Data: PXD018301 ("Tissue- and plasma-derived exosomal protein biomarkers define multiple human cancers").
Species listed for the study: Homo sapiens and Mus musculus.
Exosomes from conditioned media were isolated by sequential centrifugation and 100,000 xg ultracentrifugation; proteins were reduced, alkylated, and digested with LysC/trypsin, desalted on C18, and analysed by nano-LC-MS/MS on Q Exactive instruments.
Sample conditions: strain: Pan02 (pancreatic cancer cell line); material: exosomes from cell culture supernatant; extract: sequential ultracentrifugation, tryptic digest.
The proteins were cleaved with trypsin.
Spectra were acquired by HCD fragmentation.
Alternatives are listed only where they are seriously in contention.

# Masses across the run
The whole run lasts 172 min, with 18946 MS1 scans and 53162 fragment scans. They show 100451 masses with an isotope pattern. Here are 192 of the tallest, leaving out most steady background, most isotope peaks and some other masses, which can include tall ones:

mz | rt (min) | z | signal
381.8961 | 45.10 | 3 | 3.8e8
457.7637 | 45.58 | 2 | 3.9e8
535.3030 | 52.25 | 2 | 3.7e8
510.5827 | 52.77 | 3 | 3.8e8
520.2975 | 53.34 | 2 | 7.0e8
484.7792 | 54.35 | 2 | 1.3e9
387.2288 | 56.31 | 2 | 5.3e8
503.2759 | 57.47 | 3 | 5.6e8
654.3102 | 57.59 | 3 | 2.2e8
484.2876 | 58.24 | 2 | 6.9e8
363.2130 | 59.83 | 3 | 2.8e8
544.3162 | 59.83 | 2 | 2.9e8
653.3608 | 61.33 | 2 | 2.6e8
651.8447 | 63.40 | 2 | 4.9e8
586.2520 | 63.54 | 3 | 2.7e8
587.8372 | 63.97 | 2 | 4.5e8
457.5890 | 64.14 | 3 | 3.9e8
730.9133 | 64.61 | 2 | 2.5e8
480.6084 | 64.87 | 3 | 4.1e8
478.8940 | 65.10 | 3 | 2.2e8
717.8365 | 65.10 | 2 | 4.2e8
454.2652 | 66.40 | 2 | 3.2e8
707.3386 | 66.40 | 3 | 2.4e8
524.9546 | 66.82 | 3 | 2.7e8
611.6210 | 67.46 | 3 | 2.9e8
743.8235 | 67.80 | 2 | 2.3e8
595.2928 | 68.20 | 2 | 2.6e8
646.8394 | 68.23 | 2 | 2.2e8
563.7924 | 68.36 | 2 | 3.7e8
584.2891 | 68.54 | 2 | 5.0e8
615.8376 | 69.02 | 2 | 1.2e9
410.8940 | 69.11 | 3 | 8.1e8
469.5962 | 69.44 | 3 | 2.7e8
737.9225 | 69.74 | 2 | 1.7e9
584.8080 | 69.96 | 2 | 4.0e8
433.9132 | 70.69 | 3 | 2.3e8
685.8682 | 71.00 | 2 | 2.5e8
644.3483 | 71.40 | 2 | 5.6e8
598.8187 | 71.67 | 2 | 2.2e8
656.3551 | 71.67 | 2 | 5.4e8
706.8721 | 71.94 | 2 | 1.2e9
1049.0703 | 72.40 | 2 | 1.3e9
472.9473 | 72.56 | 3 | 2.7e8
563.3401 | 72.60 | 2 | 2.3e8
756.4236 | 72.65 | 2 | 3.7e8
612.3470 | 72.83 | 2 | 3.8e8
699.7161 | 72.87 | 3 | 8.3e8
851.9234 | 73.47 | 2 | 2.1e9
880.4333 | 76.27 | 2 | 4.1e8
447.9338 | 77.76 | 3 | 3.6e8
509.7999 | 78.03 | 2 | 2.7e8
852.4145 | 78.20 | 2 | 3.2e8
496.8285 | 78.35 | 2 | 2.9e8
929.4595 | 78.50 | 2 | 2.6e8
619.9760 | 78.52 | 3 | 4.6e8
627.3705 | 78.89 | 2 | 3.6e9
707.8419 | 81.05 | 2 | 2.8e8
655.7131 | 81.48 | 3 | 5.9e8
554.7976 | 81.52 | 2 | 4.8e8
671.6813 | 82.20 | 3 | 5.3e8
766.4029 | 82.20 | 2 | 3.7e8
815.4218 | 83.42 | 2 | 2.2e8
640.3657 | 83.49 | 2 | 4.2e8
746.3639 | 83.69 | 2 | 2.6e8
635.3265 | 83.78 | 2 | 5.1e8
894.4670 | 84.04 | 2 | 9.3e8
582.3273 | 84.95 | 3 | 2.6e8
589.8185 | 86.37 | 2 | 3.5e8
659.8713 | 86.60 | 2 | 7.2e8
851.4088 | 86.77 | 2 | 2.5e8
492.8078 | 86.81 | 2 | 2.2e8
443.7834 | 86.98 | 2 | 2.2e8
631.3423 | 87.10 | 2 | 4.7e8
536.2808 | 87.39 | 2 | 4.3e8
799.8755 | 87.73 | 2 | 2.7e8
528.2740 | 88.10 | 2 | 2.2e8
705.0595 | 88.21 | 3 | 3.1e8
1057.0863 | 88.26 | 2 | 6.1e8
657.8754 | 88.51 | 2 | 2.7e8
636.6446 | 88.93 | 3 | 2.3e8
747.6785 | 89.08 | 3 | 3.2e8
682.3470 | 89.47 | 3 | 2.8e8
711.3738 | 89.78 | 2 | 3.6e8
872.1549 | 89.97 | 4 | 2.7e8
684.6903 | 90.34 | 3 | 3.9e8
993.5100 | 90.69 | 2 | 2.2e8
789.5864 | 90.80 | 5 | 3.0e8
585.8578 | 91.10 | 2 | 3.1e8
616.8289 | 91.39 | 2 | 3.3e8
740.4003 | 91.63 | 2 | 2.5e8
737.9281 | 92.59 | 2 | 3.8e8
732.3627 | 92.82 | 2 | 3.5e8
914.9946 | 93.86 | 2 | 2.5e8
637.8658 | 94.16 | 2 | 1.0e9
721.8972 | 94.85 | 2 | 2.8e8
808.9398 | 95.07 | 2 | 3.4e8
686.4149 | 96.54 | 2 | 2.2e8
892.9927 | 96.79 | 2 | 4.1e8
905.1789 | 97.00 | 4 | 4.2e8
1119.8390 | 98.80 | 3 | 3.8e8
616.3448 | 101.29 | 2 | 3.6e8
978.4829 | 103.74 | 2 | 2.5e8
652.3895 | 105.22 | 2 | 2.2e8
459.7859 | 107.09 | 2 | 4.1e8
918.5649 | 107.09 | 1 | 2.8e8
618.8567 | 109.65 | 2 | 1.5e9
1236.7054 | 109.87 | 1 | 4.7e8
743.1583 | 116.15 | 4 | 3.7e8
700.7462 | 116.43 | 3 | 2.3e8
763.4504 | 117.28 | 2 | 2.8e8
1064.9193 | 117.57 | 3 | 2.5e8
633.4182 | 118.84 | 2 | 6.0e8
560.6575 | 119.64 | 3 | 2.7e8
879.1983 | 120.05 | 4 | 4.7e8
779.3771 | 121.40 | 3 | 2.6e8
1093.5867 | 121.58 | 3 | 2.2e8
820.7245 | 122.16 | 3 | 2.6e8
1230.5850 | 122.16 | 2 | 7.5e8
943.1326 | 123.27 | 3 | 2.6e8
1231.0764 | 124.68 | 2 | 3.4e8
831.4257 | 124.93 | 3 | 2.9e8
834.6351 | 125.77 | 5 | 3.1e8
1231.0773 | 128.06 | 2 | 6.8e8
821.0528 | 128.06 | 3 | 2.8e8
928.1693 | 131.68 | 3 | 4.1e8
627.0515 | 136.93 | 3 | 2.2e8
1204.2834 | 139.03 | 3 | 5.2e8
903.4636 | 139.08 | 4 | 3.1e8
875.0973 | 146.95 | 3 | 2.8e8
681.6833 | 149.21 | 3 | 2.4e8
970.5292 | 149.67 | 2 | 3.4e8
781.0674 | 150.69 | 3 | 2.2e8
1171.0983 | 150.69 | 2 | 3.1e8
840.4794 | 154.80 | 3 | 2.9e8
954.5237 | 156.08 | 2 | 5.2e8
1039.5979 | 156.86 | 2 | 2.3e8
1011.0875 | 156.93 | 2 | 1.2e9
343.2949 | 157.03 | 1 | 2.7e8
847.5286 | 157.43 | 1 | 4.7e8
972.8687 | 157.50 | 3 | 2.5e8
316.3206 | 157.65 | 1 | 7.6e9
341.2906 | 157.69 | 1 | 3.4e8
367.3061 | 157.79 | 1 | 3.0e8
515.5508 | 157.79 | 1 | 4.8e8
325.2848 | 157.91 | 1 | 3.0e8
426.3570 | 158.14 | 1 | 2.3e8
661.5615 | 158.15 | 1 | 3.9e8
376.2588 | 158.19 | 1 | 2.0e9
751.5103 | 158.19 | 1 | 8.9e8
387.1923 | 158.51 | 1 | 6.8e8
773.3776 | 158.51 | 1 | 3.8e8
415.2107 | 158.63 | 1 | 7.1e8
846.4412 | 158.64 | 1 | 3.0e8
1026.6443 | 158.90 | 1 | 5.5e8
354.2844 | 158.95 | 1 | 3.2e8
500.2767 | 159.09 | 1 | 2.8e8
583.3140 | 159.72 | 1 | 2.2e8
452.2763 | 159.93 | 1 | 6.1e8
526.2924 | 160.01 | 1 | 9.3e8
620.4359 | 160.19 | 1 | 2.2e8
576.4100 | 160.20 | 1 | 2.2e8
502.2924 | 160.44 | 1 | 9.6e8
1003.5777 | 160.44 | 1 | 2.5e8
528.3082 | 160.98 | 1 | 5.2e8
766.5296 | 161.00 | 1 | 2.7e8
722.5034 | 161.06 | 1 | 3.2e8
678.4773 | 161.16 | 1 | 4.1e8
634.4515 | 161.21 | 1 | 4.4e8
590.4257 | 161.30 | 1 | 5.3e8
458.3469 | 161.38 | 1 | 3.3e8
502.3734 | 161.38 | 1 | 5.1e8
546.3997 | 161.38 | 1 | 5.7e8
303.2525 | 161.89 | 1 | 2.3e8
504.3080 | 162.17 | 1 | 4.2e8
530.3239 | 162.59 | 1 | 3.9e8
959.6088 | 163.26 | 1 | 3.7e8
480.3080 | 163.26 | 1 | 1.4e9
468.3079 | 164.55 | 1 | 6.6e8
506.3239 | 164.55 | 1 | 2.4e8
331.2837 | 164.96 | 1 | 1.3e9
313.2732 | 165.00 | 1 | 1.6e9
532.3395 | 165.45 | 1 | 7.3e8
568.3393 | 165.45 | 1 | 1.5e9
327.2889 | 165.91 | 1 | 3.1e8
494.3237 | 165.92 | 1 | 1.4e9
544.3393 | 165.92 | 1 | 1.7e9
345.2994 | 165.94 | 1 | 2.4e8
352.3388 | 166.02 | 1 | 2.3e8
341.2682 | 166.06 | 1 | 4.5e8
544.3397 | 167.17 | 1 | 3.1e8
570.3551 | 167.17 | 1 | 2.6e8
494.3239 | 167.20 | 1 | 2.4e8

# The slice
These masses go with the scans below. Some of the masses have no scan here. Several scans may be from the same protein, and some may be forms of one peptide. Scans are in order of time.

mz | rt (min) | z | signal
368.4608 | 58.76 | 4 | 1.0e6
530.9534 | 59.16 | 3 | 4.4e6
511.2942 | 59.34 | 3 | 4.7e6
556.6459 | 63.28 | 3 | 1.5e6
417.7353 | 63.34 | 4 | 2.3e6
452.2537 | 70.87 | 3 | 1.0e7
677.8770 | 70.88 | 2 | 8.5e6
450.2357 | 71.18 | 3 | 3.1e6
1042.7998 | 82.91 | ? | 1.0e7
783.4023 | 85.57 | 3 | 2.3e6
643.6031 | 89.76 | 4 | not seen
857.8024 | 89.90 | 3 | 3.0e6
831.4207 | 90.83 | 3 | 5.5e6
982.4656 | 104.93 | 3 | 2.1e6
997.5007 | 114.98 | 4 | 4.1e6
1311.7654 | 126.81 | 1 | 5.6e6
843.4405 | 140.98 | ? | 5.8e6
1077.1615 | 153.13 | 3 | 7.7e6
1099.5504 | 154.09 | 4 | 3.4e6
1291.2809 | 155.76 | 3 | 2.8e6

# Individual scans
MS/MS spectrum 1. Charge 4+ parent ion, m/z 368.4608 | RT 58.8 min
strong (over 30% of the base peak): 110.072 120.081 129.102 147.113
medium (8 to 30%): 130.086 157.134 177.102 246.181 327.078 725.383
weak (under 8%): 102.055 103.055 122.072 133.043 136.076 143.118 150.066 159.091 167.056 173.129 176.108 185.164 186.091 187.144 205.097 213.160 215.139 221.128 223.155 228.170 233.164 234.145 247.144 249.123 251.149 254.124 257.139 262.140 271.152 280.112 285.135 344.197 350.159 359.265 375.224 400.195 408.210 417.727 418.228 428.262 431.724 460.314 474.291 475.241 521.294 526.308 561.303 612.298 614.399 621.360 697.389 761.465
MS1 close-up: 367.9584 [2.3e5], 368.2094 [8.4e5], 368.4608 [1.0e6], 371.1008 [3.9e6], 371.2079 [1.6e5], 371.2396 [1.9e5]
Peaks accounted for: y1+ 147.113, y2+ 246.181, y3+ 359.265, y4+ 460.314, b2+ 205.097, b4+ 475.241, b5+ 612.298, b6+ 725.383, b7++ 431.724, y1-H2O+ 129.102, y1-NH3+ 130.086, y2-H2O+ 228.170, y11-H2O++ 697.389, a2+ 177.102, internal-LV-CO 185.164, internal-TL-CO 187.144, internal-LV 213.160, internal-TL 215.139, internal-FT-CO 221.128, internal-HL-CO 223.155, internal-FT 249.123, internal-HL 251.149, internal-HF-CO 257.139, internal-NR 271.152, internal-HF 285.135, internal-NRH 408.210, internal-NRHL 521.294, imm(H) 110.072, imm(F) 120.081
Putative peptide: GFNRHLHFTLVK isolated at M+2 (prob. 99%)

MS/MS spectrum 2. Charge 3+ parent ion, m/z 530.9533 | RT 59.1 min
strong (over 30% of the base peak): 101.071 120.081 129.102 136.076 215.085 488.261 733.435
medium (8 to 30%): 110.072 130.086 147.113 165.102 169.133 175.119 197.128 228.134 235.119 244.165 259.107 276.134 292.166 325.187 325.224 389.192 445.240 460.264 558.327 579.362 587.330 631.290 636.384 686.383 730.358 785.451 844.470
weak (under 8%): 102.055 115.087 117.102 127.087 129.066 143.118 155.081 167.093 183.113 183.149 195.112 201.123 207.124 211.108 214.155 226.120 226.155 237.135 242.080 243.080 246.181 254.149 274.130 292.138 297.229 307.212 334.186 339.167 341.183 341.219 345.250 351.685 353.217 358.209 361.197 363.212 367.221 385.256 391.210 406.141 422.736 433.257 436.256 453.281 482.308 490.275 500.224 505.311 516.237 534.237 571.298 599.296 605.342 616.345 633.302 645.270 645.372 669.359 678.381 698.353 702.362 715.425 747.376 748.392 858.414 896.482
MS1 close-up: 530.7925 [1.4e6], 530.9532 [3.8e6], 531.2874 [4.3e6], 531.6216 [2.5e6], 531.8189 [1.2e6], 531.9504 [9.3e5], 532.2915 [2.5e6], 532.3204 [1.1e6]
Peaks accounted for: y1+ 147.113, y2+ 246.181, y3+ 345.250, y4+ 482.308, y5+ 579.362, y6+ 636.384, y7+ 733.435, y7++ 367.221, y8+ 844.470, y8++ 422.736, b4++ 276.134, b6+ 747.376, b7+ 858.414, y1-H2O+ 129.102, y1-NH3+ 130.086, b4-NH3+ 534.237, b5-NH3+ 631.290, b6-NH3+ 730.358, internal-GPH 292.138, internal-KPV 325.224, internal-PHV 334.186, internal-PGPH 389.192, internal-GPHV 391.210, internal-PHVV 433.257, internal-KPVQ[Ammonia-loss] 436.256, internal-PGPHV 488.261, internal-PGPHVV 587.330, imm(H) 110.072, imm(Y) 136.076
Putative peptide: C[Carbamidomethyl]VYKPVQ[Ammonia-loss]PGPHVVK (prob. 50%)

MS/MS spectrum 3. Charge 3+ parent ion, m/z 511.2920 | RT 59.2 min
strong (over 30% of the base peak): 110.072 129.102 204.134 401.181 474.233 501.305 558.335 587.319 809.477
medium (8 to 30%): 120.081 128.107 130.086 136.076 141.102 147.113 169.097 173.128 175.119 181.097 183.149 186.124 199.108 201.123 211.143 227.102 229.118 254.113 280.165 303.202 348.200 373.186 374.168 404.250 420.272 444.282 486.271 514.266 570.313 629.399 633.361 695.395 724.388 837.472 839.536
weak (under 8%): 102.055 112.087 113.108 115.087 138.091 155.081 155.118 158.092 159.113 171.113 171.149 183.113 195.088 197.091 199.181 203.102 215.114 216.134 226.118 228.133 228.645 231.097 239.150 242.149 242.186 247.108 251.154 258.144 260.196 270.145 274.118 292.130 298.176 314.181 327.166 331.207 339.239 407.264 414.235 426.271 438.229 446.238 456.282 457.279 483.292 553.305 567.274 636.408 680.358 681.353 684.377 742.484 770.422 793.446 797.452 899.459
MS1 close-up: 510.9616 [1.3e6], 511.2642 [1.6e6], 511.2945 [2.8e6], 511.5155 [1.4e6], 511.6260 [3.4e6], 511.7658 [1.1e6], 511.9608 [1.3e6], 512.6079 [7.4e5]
Peaks accounted for: y1+ 175.119, y3+ 331.207, y6+ 558.335, y7+ 695.395, y7++ 348.200, b5+ 570.313, b7+ 724.388, b8+ 837.472, y1-NH3+ 158.092, y2-NH3+ 215.114, y3-NH3+ 314.181, b2-NH3+ 239.150, b2-NH3++ 120.081, a8+ 809.477, internal-GGI 228.133, imm(H) 110.072, imm(R-NH3) 112.087
Putative peptide: VRAWGPGLHGGIVGR (prob. 99%)

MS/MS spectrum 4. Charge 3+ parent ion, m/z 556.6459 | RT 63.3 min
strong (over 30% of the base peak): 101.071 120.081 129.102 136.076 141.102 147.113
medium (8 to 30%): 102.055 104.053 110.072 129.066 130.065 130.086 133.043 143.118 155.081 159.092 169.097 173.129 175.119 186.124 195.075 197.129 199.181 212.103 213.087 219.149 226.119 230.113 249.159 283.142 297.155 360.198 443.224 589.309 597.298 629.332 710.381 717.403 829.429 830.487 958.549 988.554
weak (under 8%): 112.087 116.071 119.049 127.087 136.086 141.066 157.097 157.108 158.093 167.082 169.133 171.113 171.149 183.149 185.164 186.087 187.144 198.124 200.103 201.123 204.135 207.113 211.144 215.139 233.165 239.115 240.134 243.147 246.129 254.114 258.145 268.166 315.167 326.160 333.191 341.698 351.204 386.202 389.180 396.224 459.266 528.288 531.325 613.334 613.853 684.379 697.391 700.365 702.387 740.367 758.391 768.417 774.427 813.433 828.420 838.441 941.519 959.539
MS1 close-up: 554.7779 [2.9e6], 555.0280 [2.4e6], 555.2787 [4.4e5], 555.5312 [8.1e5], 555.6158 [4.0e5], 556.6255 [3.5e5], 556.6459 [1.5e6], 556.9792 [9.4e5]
Peaks accounted for: y1+ 147.113, y4+ 531.325, y5+ 717.403, y6+ 830.487, y7+ 958.549, b1+ 129.066, b2+ 186.087, b4+ 443.224, b6+ 597.298, b7+ 710.381, b8+ 838.441, y1-H2O+ 129.102, y1-NH3+ 130.086, y2-H2O+ 258.145, y7-NH3+ 941.519, b3-NH3+ 297.155, a1+ 101.071, a2+ 158.093, internal-PGL 268.166, internal-GKE 315.167, internal-PGLQ 396.224, imm(E) 102.055, imm(R-NH3) 112.087, imm(W) 159.092
Putative peptide: [Carbamidomethyl]-AGKEPGLQIWRVEK (prob. 60%); AGKE[Carbamidomethyl]PGLQIWRVEK (prob. 15%); AGK[Carbamidomethyl]EPGLQIWRVEK (prob. 10%)
Localization is not certain.

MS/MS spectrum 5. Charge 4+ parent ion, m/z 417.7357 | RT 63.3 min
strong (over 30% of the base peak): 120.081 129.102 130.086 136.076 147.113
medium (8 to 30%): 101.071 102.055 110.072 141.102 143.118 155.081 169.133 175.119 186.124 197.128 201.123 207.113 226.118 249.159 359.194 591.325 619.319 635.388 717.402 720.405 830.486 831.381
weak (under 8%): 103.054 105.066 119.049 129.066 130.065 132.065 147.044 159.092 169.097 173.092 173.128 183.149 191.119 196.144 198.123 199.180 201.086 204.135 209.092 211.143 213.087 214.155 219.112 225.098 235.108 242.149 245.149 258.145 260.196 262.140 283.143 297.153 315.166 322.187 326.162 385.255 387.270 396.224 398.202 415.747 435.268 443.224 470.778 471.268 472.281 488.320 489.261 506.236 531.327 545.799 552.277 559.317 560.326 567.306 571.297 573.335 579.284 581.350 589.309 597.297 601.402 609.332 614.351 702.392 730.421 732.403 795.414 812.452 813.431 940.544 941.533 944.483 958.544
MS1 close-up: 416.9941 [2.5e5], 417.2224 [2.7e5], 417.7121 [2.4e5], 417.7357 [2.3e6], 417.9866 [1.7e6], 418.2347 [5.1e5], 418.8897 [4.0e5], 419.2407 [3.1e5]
Peaks accounted for: y1+ 147.113, y4+ 531.327, y5+ 717.402, y6+ 830.486, y6++ 415.747, y7+ 958.544, b1+ 129.066, b4+ 443.224, b6+ 597.297, y1-H2O+ 129.102, y1-NH3+ 130.086, y2-H2O+ 258.145, b3-NH3+ 297.153, b6-H2O+ 579.284, a1+ 101.071, internal-GKE 315.166, internal-PGLQ 396.224, internal-WRVE 571.297, imm(E) 102.055, imm(W) 159.092
Putative peptide: [Carbamidomethyl]-AGKEPGLQIWRVEK (prob. 45%); AGK[Carbamidomethyl]EPGLQIWRVEK (prob. 15%); AGKE[Carbamidomethyl]PGLQIWRVEK (prob. 10%)
Localization is not certain.

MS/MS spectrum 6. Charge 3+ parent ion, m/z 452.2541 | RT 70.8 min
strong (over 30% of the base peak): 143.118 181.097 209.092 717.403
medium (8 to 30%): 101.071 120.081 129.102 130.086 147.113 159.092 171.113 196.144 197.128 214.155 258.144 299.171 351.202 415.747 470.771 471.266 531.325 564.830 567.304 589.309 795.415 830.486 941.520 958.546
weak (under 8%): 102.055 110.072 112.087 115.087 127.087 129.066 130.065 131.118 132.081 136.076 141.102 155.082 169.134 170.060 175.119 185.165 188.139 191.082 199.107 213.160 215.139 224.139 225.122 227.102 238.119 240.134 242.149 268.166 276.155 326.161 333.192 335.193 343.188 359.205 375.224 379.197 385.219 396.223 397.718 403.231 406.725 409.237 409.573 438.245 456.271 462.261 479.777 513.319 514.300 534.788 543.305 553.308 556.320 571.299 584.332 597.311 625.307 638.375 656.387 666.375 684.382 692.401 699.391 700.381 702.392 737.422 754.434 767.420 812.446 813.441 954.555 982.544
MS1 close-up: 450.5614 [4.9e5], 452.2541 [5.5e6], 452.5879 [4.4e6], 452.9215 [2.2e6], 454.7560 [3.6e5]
Peaks accounted for: y1+ 147.113, y2+ 276.155, y3+ 375.224, y4+ 531.325, y5+ 717.403, y5++ 359.205, y6+ 830.486, y6++ 415.747, y7+ 958.546, y7++ 479.777, y9++ 564.830, y10+++ 409.237, b2+ 227.102, y1-H2O+ 129.102, y1-NH3+ 130.086, y2-H2O+ 258.144, y4-H2O+ 513.319, y4-NH3+ 514.300, y5-H2O+ 699.391, y5-NH3+ 700.381, y7-NH3+ 941.520, y7-H2O++ 470.771, y7-NH3++ 471.266, y9-NH3++ 556.320, b2-H2O+ 209.092, b4-H2O+ 379.197, a1+ 102.055, a2+ 199.107, internal-PG-CO 127.087, internal-GL-CO 143.118, internal-PG 155.082, internal-GL 171.113, internal-LQ-CO 214.155, internal-LQ 242.149, internal-PGL 268.166, internal-GLQ 299.171, internal-WR 343.188, internal-RVE 385.219, internal-PGLQ 396.223, internal-IWR 456.271, internal-WRVE 571.299, internal-QIWR 584.332, imm(Q) 101.071, imm(R-NH3) 112.087, imm(W) 159.092, y10+++ 13C 409.573
Putative peptide: EPGLQIWRVEK (prob. 99%)

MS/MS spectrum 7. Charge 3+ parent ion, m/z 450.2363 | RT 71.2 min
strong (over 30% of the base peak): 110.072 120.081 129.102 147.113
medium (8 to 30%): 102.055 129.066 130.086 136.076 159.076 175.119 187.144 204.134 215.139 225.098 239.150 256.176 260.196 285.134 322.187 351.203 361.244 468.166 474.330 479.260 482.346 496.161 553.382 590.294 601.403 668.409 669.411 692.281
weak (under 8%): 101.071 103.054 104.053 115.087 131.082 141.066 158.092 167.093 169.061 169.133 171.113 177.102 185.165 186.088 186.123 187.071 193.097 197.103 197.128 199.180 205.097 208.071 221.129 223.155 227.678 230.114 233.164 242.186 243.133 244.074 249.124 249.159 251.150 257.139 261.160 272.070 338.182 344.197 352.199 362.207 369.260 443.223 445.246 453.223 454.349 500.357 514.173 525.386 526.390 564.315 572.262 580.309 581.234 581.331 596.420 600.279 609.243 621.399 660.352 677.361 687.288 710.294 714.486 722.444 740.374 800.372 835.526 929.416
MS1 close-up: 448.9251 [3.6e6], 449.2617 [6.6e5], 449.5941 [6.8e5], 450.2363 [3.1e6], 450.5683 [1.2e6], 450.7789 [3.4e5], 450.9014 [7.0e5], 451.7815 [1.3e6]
Peaks accounted for: y1+ 147.113, y2+ 260.196, y3+ 361.244, y4+ 474.330, y5+ 621.399, y6+ 722.444, y7+ 835.526, b4+ 514.173, y1-H2O+ 129.102, y1-NH3+ 130.086, y2-H2O+ 242.186, b2-H2O+ 272.070, b4-H2O+ 496.161, b5-H2O+ 609.243, b6-H2O+ 710.294, a1+ 102.055, internal-SHI 338.182, internal-ITF-H2O 344.197, internal-HIT 352.199, internal-ITF 362.207, imm(H) 110.072, imm(F) 120.081
Putative peptide: EC[Carbamidomethyl]SHITFLTIK (prob. 99%)

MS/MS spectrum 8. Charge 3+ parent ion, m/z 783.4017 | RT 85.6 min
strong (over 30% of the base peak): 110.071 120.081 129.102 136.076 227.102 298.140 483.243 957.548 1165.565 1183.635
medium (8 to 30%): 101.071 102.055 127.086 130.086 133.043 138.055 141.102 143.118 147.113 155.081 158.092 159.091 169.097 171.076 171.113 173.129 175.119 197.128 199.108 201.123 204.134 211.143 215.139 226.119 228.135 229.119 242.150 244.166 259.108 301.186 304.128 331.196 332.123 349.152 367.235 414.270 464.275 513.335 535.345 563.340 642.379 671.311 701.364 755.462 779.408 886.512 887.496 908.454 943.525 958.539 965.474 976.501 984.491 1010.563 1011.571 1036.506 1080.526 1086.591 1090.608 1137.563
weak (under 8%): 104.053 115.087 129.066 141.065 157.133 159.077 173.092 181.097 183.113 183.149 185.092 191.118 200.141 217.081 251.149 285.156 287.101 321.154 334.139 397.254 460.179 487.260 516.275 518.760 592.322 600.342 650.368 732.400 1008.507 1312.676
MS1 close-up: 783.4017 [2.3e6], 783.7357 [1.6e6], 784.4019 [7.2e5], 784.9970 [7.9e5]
Peaks accounted for: y1+ 147.113, y2+ 244.166, y3+ 301.186, y4+ 414.270, y5+ 513.335, y6+ 642.379, y7+ 755.462, y8+ 886.512, y9+ 957.548, y10+ 1086.591, y11+ 1183.635, y11++ 592.322, y12+ 1312.676, b4+ 464.275, b5+ 563.340, b6+ 650.368, b7+ 779.408, b8+ 908.454, b9+ 965.474, b9++ 483.243, b10+ 1036.506, b10++ 518.760, b11+ 1165.565, y1-H2O+ 129.102, y1-NH3+ 130.086, a5+ 535.345, a11+ 1137.563, internal-AEP 298.140, internal-VLGP 367.235, imm(E) 102.055, imm(M) 104.053, imm(H) 110.071
Putative peptide: ARVHVSEEGAEPEAMLEVLGPK (prob. 99%)

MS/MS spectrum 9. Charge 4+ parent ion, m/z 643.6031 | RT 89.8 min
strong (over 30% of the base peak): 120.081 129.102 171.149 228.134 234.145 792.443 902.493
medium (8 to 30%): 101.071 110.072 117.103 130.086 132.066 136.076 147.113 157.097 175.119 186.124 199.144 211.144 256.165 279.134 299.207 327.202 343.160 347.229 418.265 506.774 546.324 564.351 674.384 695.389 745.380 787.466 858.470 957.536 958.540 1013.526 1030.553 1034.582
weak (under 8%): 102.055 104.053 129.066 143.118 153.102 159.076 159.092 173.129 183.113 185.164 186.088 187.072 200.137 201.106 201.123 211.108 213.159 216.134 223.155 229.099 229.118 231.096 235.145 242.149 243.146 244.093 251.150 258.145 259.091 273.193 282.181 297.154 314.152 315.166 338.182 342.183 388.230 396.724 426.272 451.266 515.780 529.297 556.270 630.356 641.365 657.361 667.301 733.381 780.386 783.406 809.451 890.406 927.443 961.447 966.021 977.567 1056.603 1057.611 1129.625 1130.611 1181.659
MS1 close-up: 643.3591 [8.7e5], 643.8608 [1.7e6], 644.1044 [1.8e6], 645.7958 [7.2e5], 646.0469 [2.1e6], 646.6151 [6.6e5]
Peaks accounted for: y1+ 175.119, y2+ 338.182, y3+ 451.266, y4+ 564.351, y5+ 695.389, y6+ 792.443, y6++ 396.724, y8+ 977.567, y9+ 1034.582, y10+ 1181.659, y17++ 966.021, y18++ 1030.553, b2+ 199.144, b3+ 327.202, b6+ 641.365, b8+ 809.451, a2+ 171.149, a3+ 299.207, internal-GGK 243.146, internal-GKE-H2O 297.154, internal-GKE 315.166, internal-PMI 342.183, imm(Q) 101.071, imm(E) 102.055, imm(M) 104.053, imm(H) 110.072, imm(F) 120.081, imm(Y) 136.076
Putative peptide: VVQGKEPAHLMSLFGGKPMIIYR (prob. 99%)
Probably mixed in: GVVQDLQQAISK (2+), giving y1+ 147.113, b2+ 157.097, y2+ 234.145, b3+ 256.165, y3+ 347.229, y4+ 418.265, y5+ 546.324, y6+ 674.384, y7+ 787.466, y8+ 902.493, y10+ 1129.625

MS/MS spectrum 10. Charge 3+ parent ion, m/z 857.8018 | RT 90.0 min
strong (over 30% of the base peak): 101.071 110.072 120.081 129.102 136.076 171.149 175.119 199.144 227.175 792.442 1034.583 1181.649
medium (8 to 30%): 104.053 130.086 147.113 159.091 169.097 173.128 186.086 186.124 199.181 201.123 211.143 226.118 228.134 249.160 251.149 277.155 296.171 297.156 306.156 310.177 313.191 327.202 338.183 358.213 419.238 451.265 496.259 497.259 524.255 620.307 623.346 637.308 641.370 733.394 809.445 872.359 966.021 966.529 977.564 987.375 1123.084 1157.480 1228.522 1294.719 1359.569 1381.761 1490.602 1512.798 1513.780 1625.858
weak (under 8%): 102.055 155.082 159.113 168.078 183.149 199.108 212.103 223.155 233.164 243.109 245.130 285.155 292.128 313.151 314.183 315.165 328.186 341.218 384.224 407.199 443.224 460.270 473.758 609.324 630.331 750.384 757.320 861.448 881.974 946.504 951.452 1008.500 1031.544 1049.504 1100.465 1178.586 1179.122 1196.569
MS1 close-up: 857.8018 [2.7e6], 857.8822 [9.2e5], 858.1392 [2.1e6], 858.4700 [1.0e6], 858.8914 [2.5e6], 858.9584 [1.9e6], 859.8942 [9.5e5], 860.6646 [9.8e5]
Same neutral mass as scan 9, at another charge and at about the same time. Recurring here: scan 9's y1+, y2+, y3+, y6+, y8+, y9+, y10+ and y17++.
Peaks accounted for: y1+ 175.119, y2+ 338.183, y3+ 451.265, y6+ 792.442, y8+ 977.564, y9+ 1034.583, y10+ 1181.649, y11+ 1294.719, y12+ 1381.761, y13+ 1512.798, y14+ 1625.858, y15++ 881.974, y17++ 966.021, y20++ 1123.084, b2+ 199.144, b3+ 327.202, b4+ 384.224, b6+ 641.370, b8+ 809.445, b9+ 946.504, b9++ 473.758, b3-NH3+ 310.177, b6-H2O+ 623.346, b12-H2O++ 630.331, a2+ 171.149, internal-PA 169.097, internal-SL-CO 173.128, internal-QG 186.086, internal-GK 186.124, internal-II-CO 199.181, internal-SL 201.123, internal-HL-CO 223.155, internal-II 227.175, internal-VQ 228.134, internal-LM 245.130, internal-IY-CO 249.160, internal-HL 251.149, internal-IY 277.155, internal-VQG 285.155, internal-GKE-H2O 297.156, internal-PAH 306.156, internal-QGK 314.183, internal-GKE 315.165, internal-MII 358.213, internal-PAHL 419.238, internal-QGKE 443.224, internal-PAHLMS 637.308, imm(Q) 101.071, imm(E) 102.055, imm(M) 104.053, imm(H) 110.072, imm(F) 120.081, imm(Y) 136.076, y17++ 13C 966.529
Putative peptide: VVQGKEPAHLMSLFGGKPMIIYR (prob. 99%)

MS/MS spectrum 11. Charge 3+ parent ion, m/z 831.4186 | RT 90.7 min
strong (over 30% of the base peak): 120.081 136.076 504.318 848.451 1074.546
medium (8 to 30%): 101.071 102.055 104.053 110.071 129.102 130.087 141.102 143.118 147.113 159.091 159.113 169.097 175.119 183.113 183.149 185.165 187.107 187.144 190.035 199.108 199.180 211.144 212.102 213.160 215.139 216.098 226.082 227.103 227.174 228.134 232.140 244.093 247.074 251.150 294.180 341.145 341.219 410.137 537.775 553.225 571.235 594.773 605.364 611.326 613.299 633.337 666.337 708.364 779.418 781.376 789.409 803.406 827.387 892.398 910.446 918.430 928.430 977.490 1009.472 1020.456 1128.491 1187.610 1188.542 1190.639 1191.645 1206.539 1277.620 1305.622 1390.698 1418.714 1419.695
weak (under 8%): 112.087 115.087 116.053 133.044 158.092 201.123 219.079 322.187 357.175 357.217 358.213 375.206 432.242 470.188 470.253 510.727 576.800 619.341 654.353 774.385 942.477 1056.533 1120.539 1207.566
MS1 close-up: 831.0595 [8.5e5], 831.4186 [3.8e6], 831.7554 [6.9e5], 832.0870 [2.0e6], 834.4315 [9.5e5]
Peaks accounted for: y1+ 147.113, y2+ 294.180, y4+ 504.318, y5+ 605.364, y8+ 848.451, y9+ 977.490, y10+ 1074.546, y10++ 537.775, b2+ 247.074, b3+ 410.137, b7+ 892.398, b8+ 1020.456, b8++ 510.727, b11+ 1305.622, b12+ 1418.714, y1-H2O+ 129.102, y1-NH3+ 130.087, y10-H2O+ 1056.533, b10-H2O+ 1188.542, b10-H2O++ 594.773, a2+ 219.079, a11+ 1277.620, internal-EGG-H2O 226.082, internal-EGG 244.093, internal-PEGG 341.145, internal-PLF 358.213, internal-PEGGE 470.188, internal-PEGGET 571.235, internal-PRQTQ 611.326, imm(Q) 101.071, imm(E) 102.055, imm(M) 104.053, imm(R-NH3) 112.087, imm(F) 120.081, imm(Y) 136.076
Putative peptide: MDYPRQTQVSVLPEGGETPLFK (prob. 99%)

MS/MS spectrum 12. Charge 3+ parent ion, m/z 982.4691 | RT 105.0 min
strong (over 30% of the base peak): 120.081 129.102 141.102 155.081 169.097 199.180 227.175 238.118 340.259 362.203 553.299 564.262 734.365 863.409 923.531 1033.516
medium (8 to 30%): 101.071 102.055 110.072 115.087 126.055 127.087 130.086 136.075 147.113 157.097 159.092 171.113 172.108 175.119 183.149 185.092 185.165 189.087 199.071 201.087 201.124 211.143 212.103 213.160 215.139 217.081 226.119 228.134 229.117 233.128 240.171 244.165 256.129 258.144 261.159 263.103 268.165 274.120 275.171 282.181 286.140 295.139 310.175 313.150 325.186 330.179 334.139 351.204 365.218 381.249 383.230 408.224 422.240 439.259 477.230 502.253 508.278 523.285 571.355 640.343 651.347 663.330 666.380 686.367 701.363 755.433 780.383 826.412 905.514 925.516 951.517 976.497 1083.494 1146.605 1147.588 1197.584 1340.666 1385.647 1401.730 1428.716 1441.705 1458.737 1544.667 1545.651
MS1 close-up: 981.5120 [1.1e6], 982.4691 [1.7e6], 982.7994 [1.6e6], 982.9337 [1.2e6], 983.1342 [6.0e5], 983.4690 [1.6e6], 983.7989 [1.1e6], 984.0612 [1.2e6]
Peaks accounted for: y1+ 147.113, y3+ 275.171, y4+ 362.203, y5+ 477.230, y6+ 564.262, y7+ 663.330, y8+ 734.365, y9+ 863.409, y10+ 976.497, y11+ 1033.516, y12+ 1146.605, y15+ 1401.730, y15++ 701.363, y16+ 1458.737, b2+ 157.097, b3+ 286.140, b6+ 553.299, b7+ 666.380, b8+ 826.412, b15+ 1544.667, y1-NH3+ 130.086, y2-NH3+ 201.124, y6-NH3++ 274.120, y16-NH3+ 1441.705, a2+ 129.102, a3+ 258.144, internal-GPG 212.103, internal-AGP 226.119, internal-PGT-H2O 238.118, internal-PGT 256.129, internal-PGI 268.165, internal-GPGT 313.150, internal-PGIL 381.249, imm(E) 102.055
Putative peptide: VGEPGILC[Carbamidomethyl]VDC[Carbamidomethyl]SEAGPGTLGLEAVSDSGAK (prob. 99%)

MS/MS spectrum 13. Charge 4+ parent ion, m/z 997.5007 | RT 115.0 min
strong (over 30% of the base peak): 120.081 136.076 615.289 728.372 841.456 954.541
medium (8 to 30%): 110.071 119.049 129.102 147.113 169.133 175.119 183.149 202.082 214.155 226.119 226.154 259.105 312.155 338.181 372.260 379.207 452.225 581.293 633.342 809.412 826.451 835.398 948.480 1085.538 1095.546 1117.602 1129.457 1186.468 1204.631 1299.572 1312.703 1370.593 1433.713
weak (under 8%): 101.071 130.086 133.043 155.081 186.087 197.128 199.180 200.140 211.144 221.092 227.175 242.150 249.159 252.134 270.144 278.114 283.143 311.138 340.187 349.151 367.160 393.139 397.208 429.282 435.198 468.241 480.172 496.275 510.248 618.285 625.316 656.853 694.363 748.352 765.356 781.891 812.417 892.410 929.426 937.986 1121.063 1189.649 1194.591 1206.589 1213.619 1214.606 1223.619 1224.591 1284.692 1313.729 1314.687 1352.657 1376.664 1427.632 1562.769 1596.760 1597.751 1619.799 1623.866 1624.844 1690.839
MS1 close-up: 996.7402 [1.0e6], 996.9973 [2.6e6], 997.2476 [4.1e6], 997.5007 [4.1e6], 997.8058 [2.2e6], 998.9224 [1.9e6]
Peaks accounted for: y1+ 175.119, y2+ 338.181, y3+ 452.225, y4+ 615.289, y5+ 728.372, y6+ 841.456, y7+ 954.541, y8+ 1117.602, y9+ 1204.631, y11+ 1376.664, y12+ 1433.713, y13+ 1596.760, b2+ 242.150, b6+ 826.451, b9+ 1085.538, b10+ 1213.619, b11+ 1312.703, b11++ 656.853, b14+ 1623.866, b14++ 812.417, b20++ 1121.063, b21++ 1194.591, y3-NH3+ 435.198, b17-H2O++ 937.986, b29-H2O++ 1619.799, a1+ 101.071, a2+ 214.155, internal-VP-CO 169.133, internal-GQ 186.087, internal-VP 197.128, internal-II-CO 199.180, internal-YG 221.092, internal-II 227.175, internal-PAT-H2O 252.134, internal-PAT 270.144, internal-YN 278.114, internal-FY-CO 283.143, internal-FY 311.138, internal-PVD 312.155, internal-YGQ 349.151, internal-YGGD 393.139, internal-PVDPAT 581.293, internal-PATYGQ 618.285, imm(F) 120.081, imm(Y) 136.076, y13+ 13C 1597.751
Putative peptide: QIWRIEGSDKVPVDPATYGQFYGGDSYIILYNYR isolated at M+3 (prob. 99%)

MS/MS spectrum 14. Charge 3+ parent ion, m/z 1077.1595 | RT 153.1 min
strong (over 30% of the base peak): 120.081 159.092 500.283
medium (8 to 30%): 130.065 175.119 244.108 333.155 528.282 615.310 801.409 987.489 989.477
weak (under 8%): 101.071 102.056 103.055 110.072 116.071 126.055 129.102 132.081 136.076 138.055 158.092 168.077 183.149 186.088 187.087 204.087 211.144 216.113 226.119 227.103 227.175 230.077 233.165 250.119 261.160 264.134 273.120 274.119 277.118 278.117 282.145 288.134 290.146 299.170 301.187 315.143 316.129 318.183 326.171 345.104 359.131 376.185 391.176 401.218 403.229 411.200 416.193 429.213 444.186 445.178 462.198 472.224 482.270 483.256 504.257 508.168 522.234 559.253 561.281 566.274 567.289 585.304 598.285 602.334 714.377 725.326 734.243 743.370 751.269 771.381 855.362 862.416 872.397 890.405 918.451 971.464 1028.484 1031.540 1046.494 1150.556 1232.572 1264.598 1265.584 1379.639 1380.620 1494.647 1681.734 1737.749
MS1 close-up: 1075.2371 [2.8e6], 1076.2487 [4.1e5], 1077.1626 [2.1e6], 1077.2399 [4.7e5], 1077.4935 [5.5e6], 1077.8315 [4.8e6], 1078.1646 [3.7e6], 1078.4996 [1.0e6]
Peaks accounted for: y1+ 175.119, y2+ 290.146, y3+ 403.229, y4+ 500.283, y5+ 615.310, y6+ 714.377, y7+ 801.409, y8+ 987.489, y9+ 1150.556, y10+ 1264.598, y12+ 1494.647, y14+ 1737.749, b2+ 186.088, b3+ 333.155, b4+ 462.198, b5+ 559.253, b8+ 890.405, b9+ 989.477, b10+ 1046.494, b11+ 1232.572, b12+ 1379.639, y2-NH3+ 273.120, y4-H2O+ 482.270, y4-NH3+ 483.256, y5-NH3+ 598.285, b2-H2O+ 168.077, b3-H2O+ 315.143, b3-NH3+ 316.129, b4-H2O+ 444.186, b7-H2O+ 725.326, b8-H2O+ 872.397, b9-H2O+ 971.464, b10-H2O+ 1028.484, a1+ 101.071, a2+ 158.092, internal-PL-CO 183.149, internal-PL 211.144, internal-GW-CO 216.113, internal-EP 227.103, internal-DN 230.077, internal-FL-CO 233.165, internal-GW 244.108, internal-FL 261.160, internal-PPS-H2O 264.134, internal-WS 274.119, internal-FE 277.118, internal-PPS 282.145, internal-FLG 318.183, internal-DPL 326.171, internal-DDN 345.104, internal-GWF 391.176, internal-PPSF 429.213, internal-GWFL 504.257, internal-DDNY 508.168, internal-PPSFV 528.282, internal-PPSFVG 585.304, imm(E) 102.056, imm(F) 120.081, imm(Y) 136.076, imm(W) 159.092
Putative peptide: QGFEPPSFVGWFLGWDDNYWSVDPLDR (prob. 99%)

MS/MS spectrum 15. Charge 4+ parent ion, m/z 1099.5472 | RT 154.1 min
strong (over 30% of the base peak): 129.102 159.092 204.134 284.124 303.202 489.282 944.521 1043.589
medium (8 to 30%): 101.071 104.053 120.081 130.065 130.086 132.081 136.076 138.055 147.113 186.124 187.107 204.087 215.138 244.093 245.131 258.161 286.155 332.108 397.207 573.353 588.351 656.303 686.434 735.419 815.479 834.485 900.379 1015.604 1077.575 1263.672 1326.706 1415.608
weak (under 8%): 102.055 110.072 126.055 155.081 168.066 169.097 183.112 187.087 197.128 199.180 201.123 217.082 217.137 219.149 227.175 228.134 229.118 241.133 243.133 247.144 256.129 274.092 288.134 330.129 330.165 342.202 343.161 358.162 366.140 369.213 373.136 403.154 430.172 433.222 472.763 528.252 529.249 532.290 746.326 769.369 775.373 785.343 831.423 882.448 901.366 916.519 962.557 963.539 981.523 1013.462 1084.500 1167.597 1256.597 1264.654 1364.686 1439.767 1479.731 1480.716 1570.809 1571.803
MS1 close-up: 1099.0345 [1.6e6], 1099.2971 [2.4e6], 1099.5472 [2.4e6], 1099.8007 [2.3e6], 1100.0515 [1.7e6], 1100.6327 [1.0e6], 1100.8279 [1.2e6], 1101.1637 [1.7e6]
Peaks accounted for: y1+ 147.113, y2+ 204.134, y3+ 303.202, y4+ 489.282, y5+ 588.351, y6+ 735.419, y7+ 834.485, y8+ 962.557, y9+ 1077.575, y11+ 1364.686, y12+ 1479.731, b5+ 573.353, b6+ 686.434, b7+ 815.479, b8+ 944.521, b8++ 472.763, b9+ 1043.589, b12+ 1326.706, y1-H2O+ 129.102, y1-NH3+ 130.086, y2-H2O+ 186.124, y2-NH3+ 187.107, a8+ 916.519, internal-PG 155.081, internal-VP 197.128, internal-LL-CO 199.180, internal-EV-CO 201.123, internal-IE-CO 215.138, internal-TD 217.082, internal-LM-CO 217.137, internal-FV-CO 219.149, internal-LL 227.175, internal-QV 228.134, internal-EV 229.118, internal-IE 243.133, internal-DQ 244.093, internal-LM 245.131, internal-FV 247.144, internal-VW-CO 258.161, internal-PGE 284.124, internal-VW 286.155, internal-TW 288.134, internal-DDV 330.129, internal-LDT 330.165, internal-TDD 332.108, internal-VIE 342.202, internal-DQV 343.161, internal-EEV 358.162, internal-QED 373.136, internal-PGEL 397.207, internal-WDQ 430.172, internal-FVW 433.222, internal-PGELM 528.252, internal-VFVW 532.290, internal-PGELMQ 656.303, imm(Q) 101.071, imm(E) 102.055, imm(M) 104.053, imm(F) 120.081, imm(W) 159.092
Putative peptide: IGRFVIEEVPGELMQEDLATDDVMLLDTWDQVFVWVGK isolated at M+2 (prob. 85%); IGRFVIEEVPGELMQ[Deamidated]EDLATDDVMLLDTWDQVFVWVGK isolated at M+1 (prob. 15%)
Deamidation and a 13C precursor both add about 1 Da.

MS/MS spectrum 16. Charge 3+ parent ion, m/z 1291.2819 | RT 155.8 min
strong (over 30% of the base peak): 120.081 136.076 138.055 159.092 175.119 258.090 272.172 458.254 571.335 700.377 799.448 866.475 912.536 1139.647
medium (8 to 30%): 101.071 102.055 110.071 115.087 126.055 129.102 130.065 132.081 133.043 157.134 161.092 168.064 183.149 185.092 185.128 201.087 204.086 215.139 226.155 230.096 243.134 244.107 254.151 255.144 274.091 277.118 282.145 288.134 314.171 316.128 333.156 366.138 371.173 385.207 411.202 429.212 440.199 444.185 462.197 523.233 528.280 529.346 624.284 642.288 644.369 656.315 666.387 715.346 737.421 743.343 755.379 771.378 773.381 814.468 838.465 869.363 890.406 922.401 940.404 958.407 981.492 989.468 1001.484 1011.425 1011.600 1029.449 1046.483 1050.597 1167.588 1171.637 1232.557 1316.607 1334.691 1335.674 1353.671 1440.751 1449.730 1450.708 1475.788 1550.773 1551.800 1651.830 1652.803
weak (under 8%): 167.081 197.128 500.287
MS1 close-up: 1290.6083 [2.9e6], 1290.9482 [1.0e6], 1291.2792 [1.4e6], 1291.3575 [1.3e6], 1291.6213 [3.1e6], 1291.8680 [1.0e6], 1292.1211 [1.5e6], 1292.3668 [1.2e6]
Peaks accounted for: y2+ 161.092, y8+ 814.468, y11+ 1139.647, y14+ 1440.751, b3+ 333.156, b4+ 462.197, b6+ 656.315, b7+ 743.343, b8+ 890.406, b9+ 989.468, b10+ 1046.483, b11+ 1232.557, y4-H2O+ 385.207, y18-NH3++ 1001.484, b3-NH3+ 316.128, b4-H2O+ 444.185, b10-NH3+ 1029.449, a1+ 101.071, internal-PPS 282.145, internal-LAE 314.171, internal-PPSF 429.212, internal-PPSFV 528.280, internal-PLDRAL 666.387, imm(E) 102.055, imm(F) 120.081, imm(Y) 136.076, imm(W) 159.092
Putative peptide: QGFEPPSFVGWFLGWDDNYWSVDPLDRALAELAA isolated at M+3 (prob. 80%); QGFEPPSFVGWFLGWDDN[Deamidated]YWSVDPLDRALAELAA isolated at M+2 (prob. 10%)
Deamidation and a 13C precursor both add about 1 Da.

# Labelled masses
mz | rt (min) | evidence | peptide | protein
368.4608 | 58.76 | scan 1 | GFNRHLHFTLVK isolated at M+2 | Pygl
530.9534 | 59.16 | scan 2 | C[Carbamidomethyl]VYKPVQ[Ammonia-loss]PGPHVVK (uncertain) | Flnb, if the peptide is right
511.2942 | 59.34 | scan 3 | VRAWGPGLHGGIVGR | Flnb
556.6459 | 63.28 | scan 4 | [Carbamidomethyl]-AGKEPGLQIWRVEK (site uncertain) | GSN of Bos taurus, a contaminant
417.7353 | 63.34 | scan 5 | [Carbamidomethyl]-AGKEPGLQIWRVEK (only a guess) | GSN of Bos taurus, a contaminant, if the peptide is right
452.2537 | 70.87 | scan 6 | EPGLQIWRVEK | GSN of Bos taurus, a contaminant
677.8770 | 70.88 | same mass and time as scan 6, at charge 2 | EPGLQIWRVEK | GSN of Bos taurus, a contaminant
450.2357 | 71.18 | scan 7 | EC[Carbamidomethyl]SHITFLTIK | Ctsa
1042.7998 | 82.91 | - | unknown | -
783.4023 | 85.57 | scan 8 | ARVHVSEEGAEPEAMLEVLGPK | GSN of Bos taurus, a contaminant
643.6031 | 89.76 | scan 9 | VVQGKEPAHLMSLFGGKPMIIYR | GSN of Bos taurus, a contaminant
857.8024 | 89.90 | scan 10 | VVQGKEPAHLMSLFGGKPMIIYR | GSN of Bos taurus, a contaminant
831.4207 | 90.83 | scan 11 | MDYPRQTQVSVLPEGGETPLFK | GSN of Bos taurus, a contaminant
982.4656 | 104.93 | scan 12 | VGEPGILC[Carbamidomethyl]VDC[Carbamidomethyl]SEAGPGTLGLEAVSDSGAK | Flnb
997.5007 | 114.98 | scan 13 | QIWRIEGSDKVPVDPATYGQFYGGDSYIILYNYR isolated at M+3 | GSN of Bos taurus, a contaminant
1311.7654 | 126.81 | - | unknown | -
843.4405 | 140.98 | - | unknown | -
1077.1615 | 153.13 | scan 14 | QGFEPPSFVGWFLGWDDNYWSVDPLDR | GSN of Bos taurus, a contaminant
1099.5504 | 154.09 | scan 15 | IGRFVIEEVPGELMQEDLATDDVMLLDTWDQVFVWVGK isolated at M+2 | GSN of Bos taurus, a contaminant
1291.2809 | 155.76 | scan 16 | QGFEPPSFVGWFLGWDDNYWSVDPLDRALAELAA isolated at M+3 (uncertain) | GSN of Bos taurus, a contaminant

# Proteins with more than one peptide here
- Scans 3 and 12: 2 peptides of Filamin-B (Flnb, Q80X90). These scans cover residues 552-566 and 1148-1177 of its 2602 residues. Scan 2 may belong here too.
- Scans 4, 6, 8, 9, 10, 11, 13, 14, 15 and 16: 9 peptides of Gelsolin (GSN, Q3SX14, Bos taurus), a common contaminant. These scans cover residues 11-24, 205-226, 318-339, 397-430, 475-497, 625-662 and 698-731 of its 731 residues. Scan 5 may belong here too.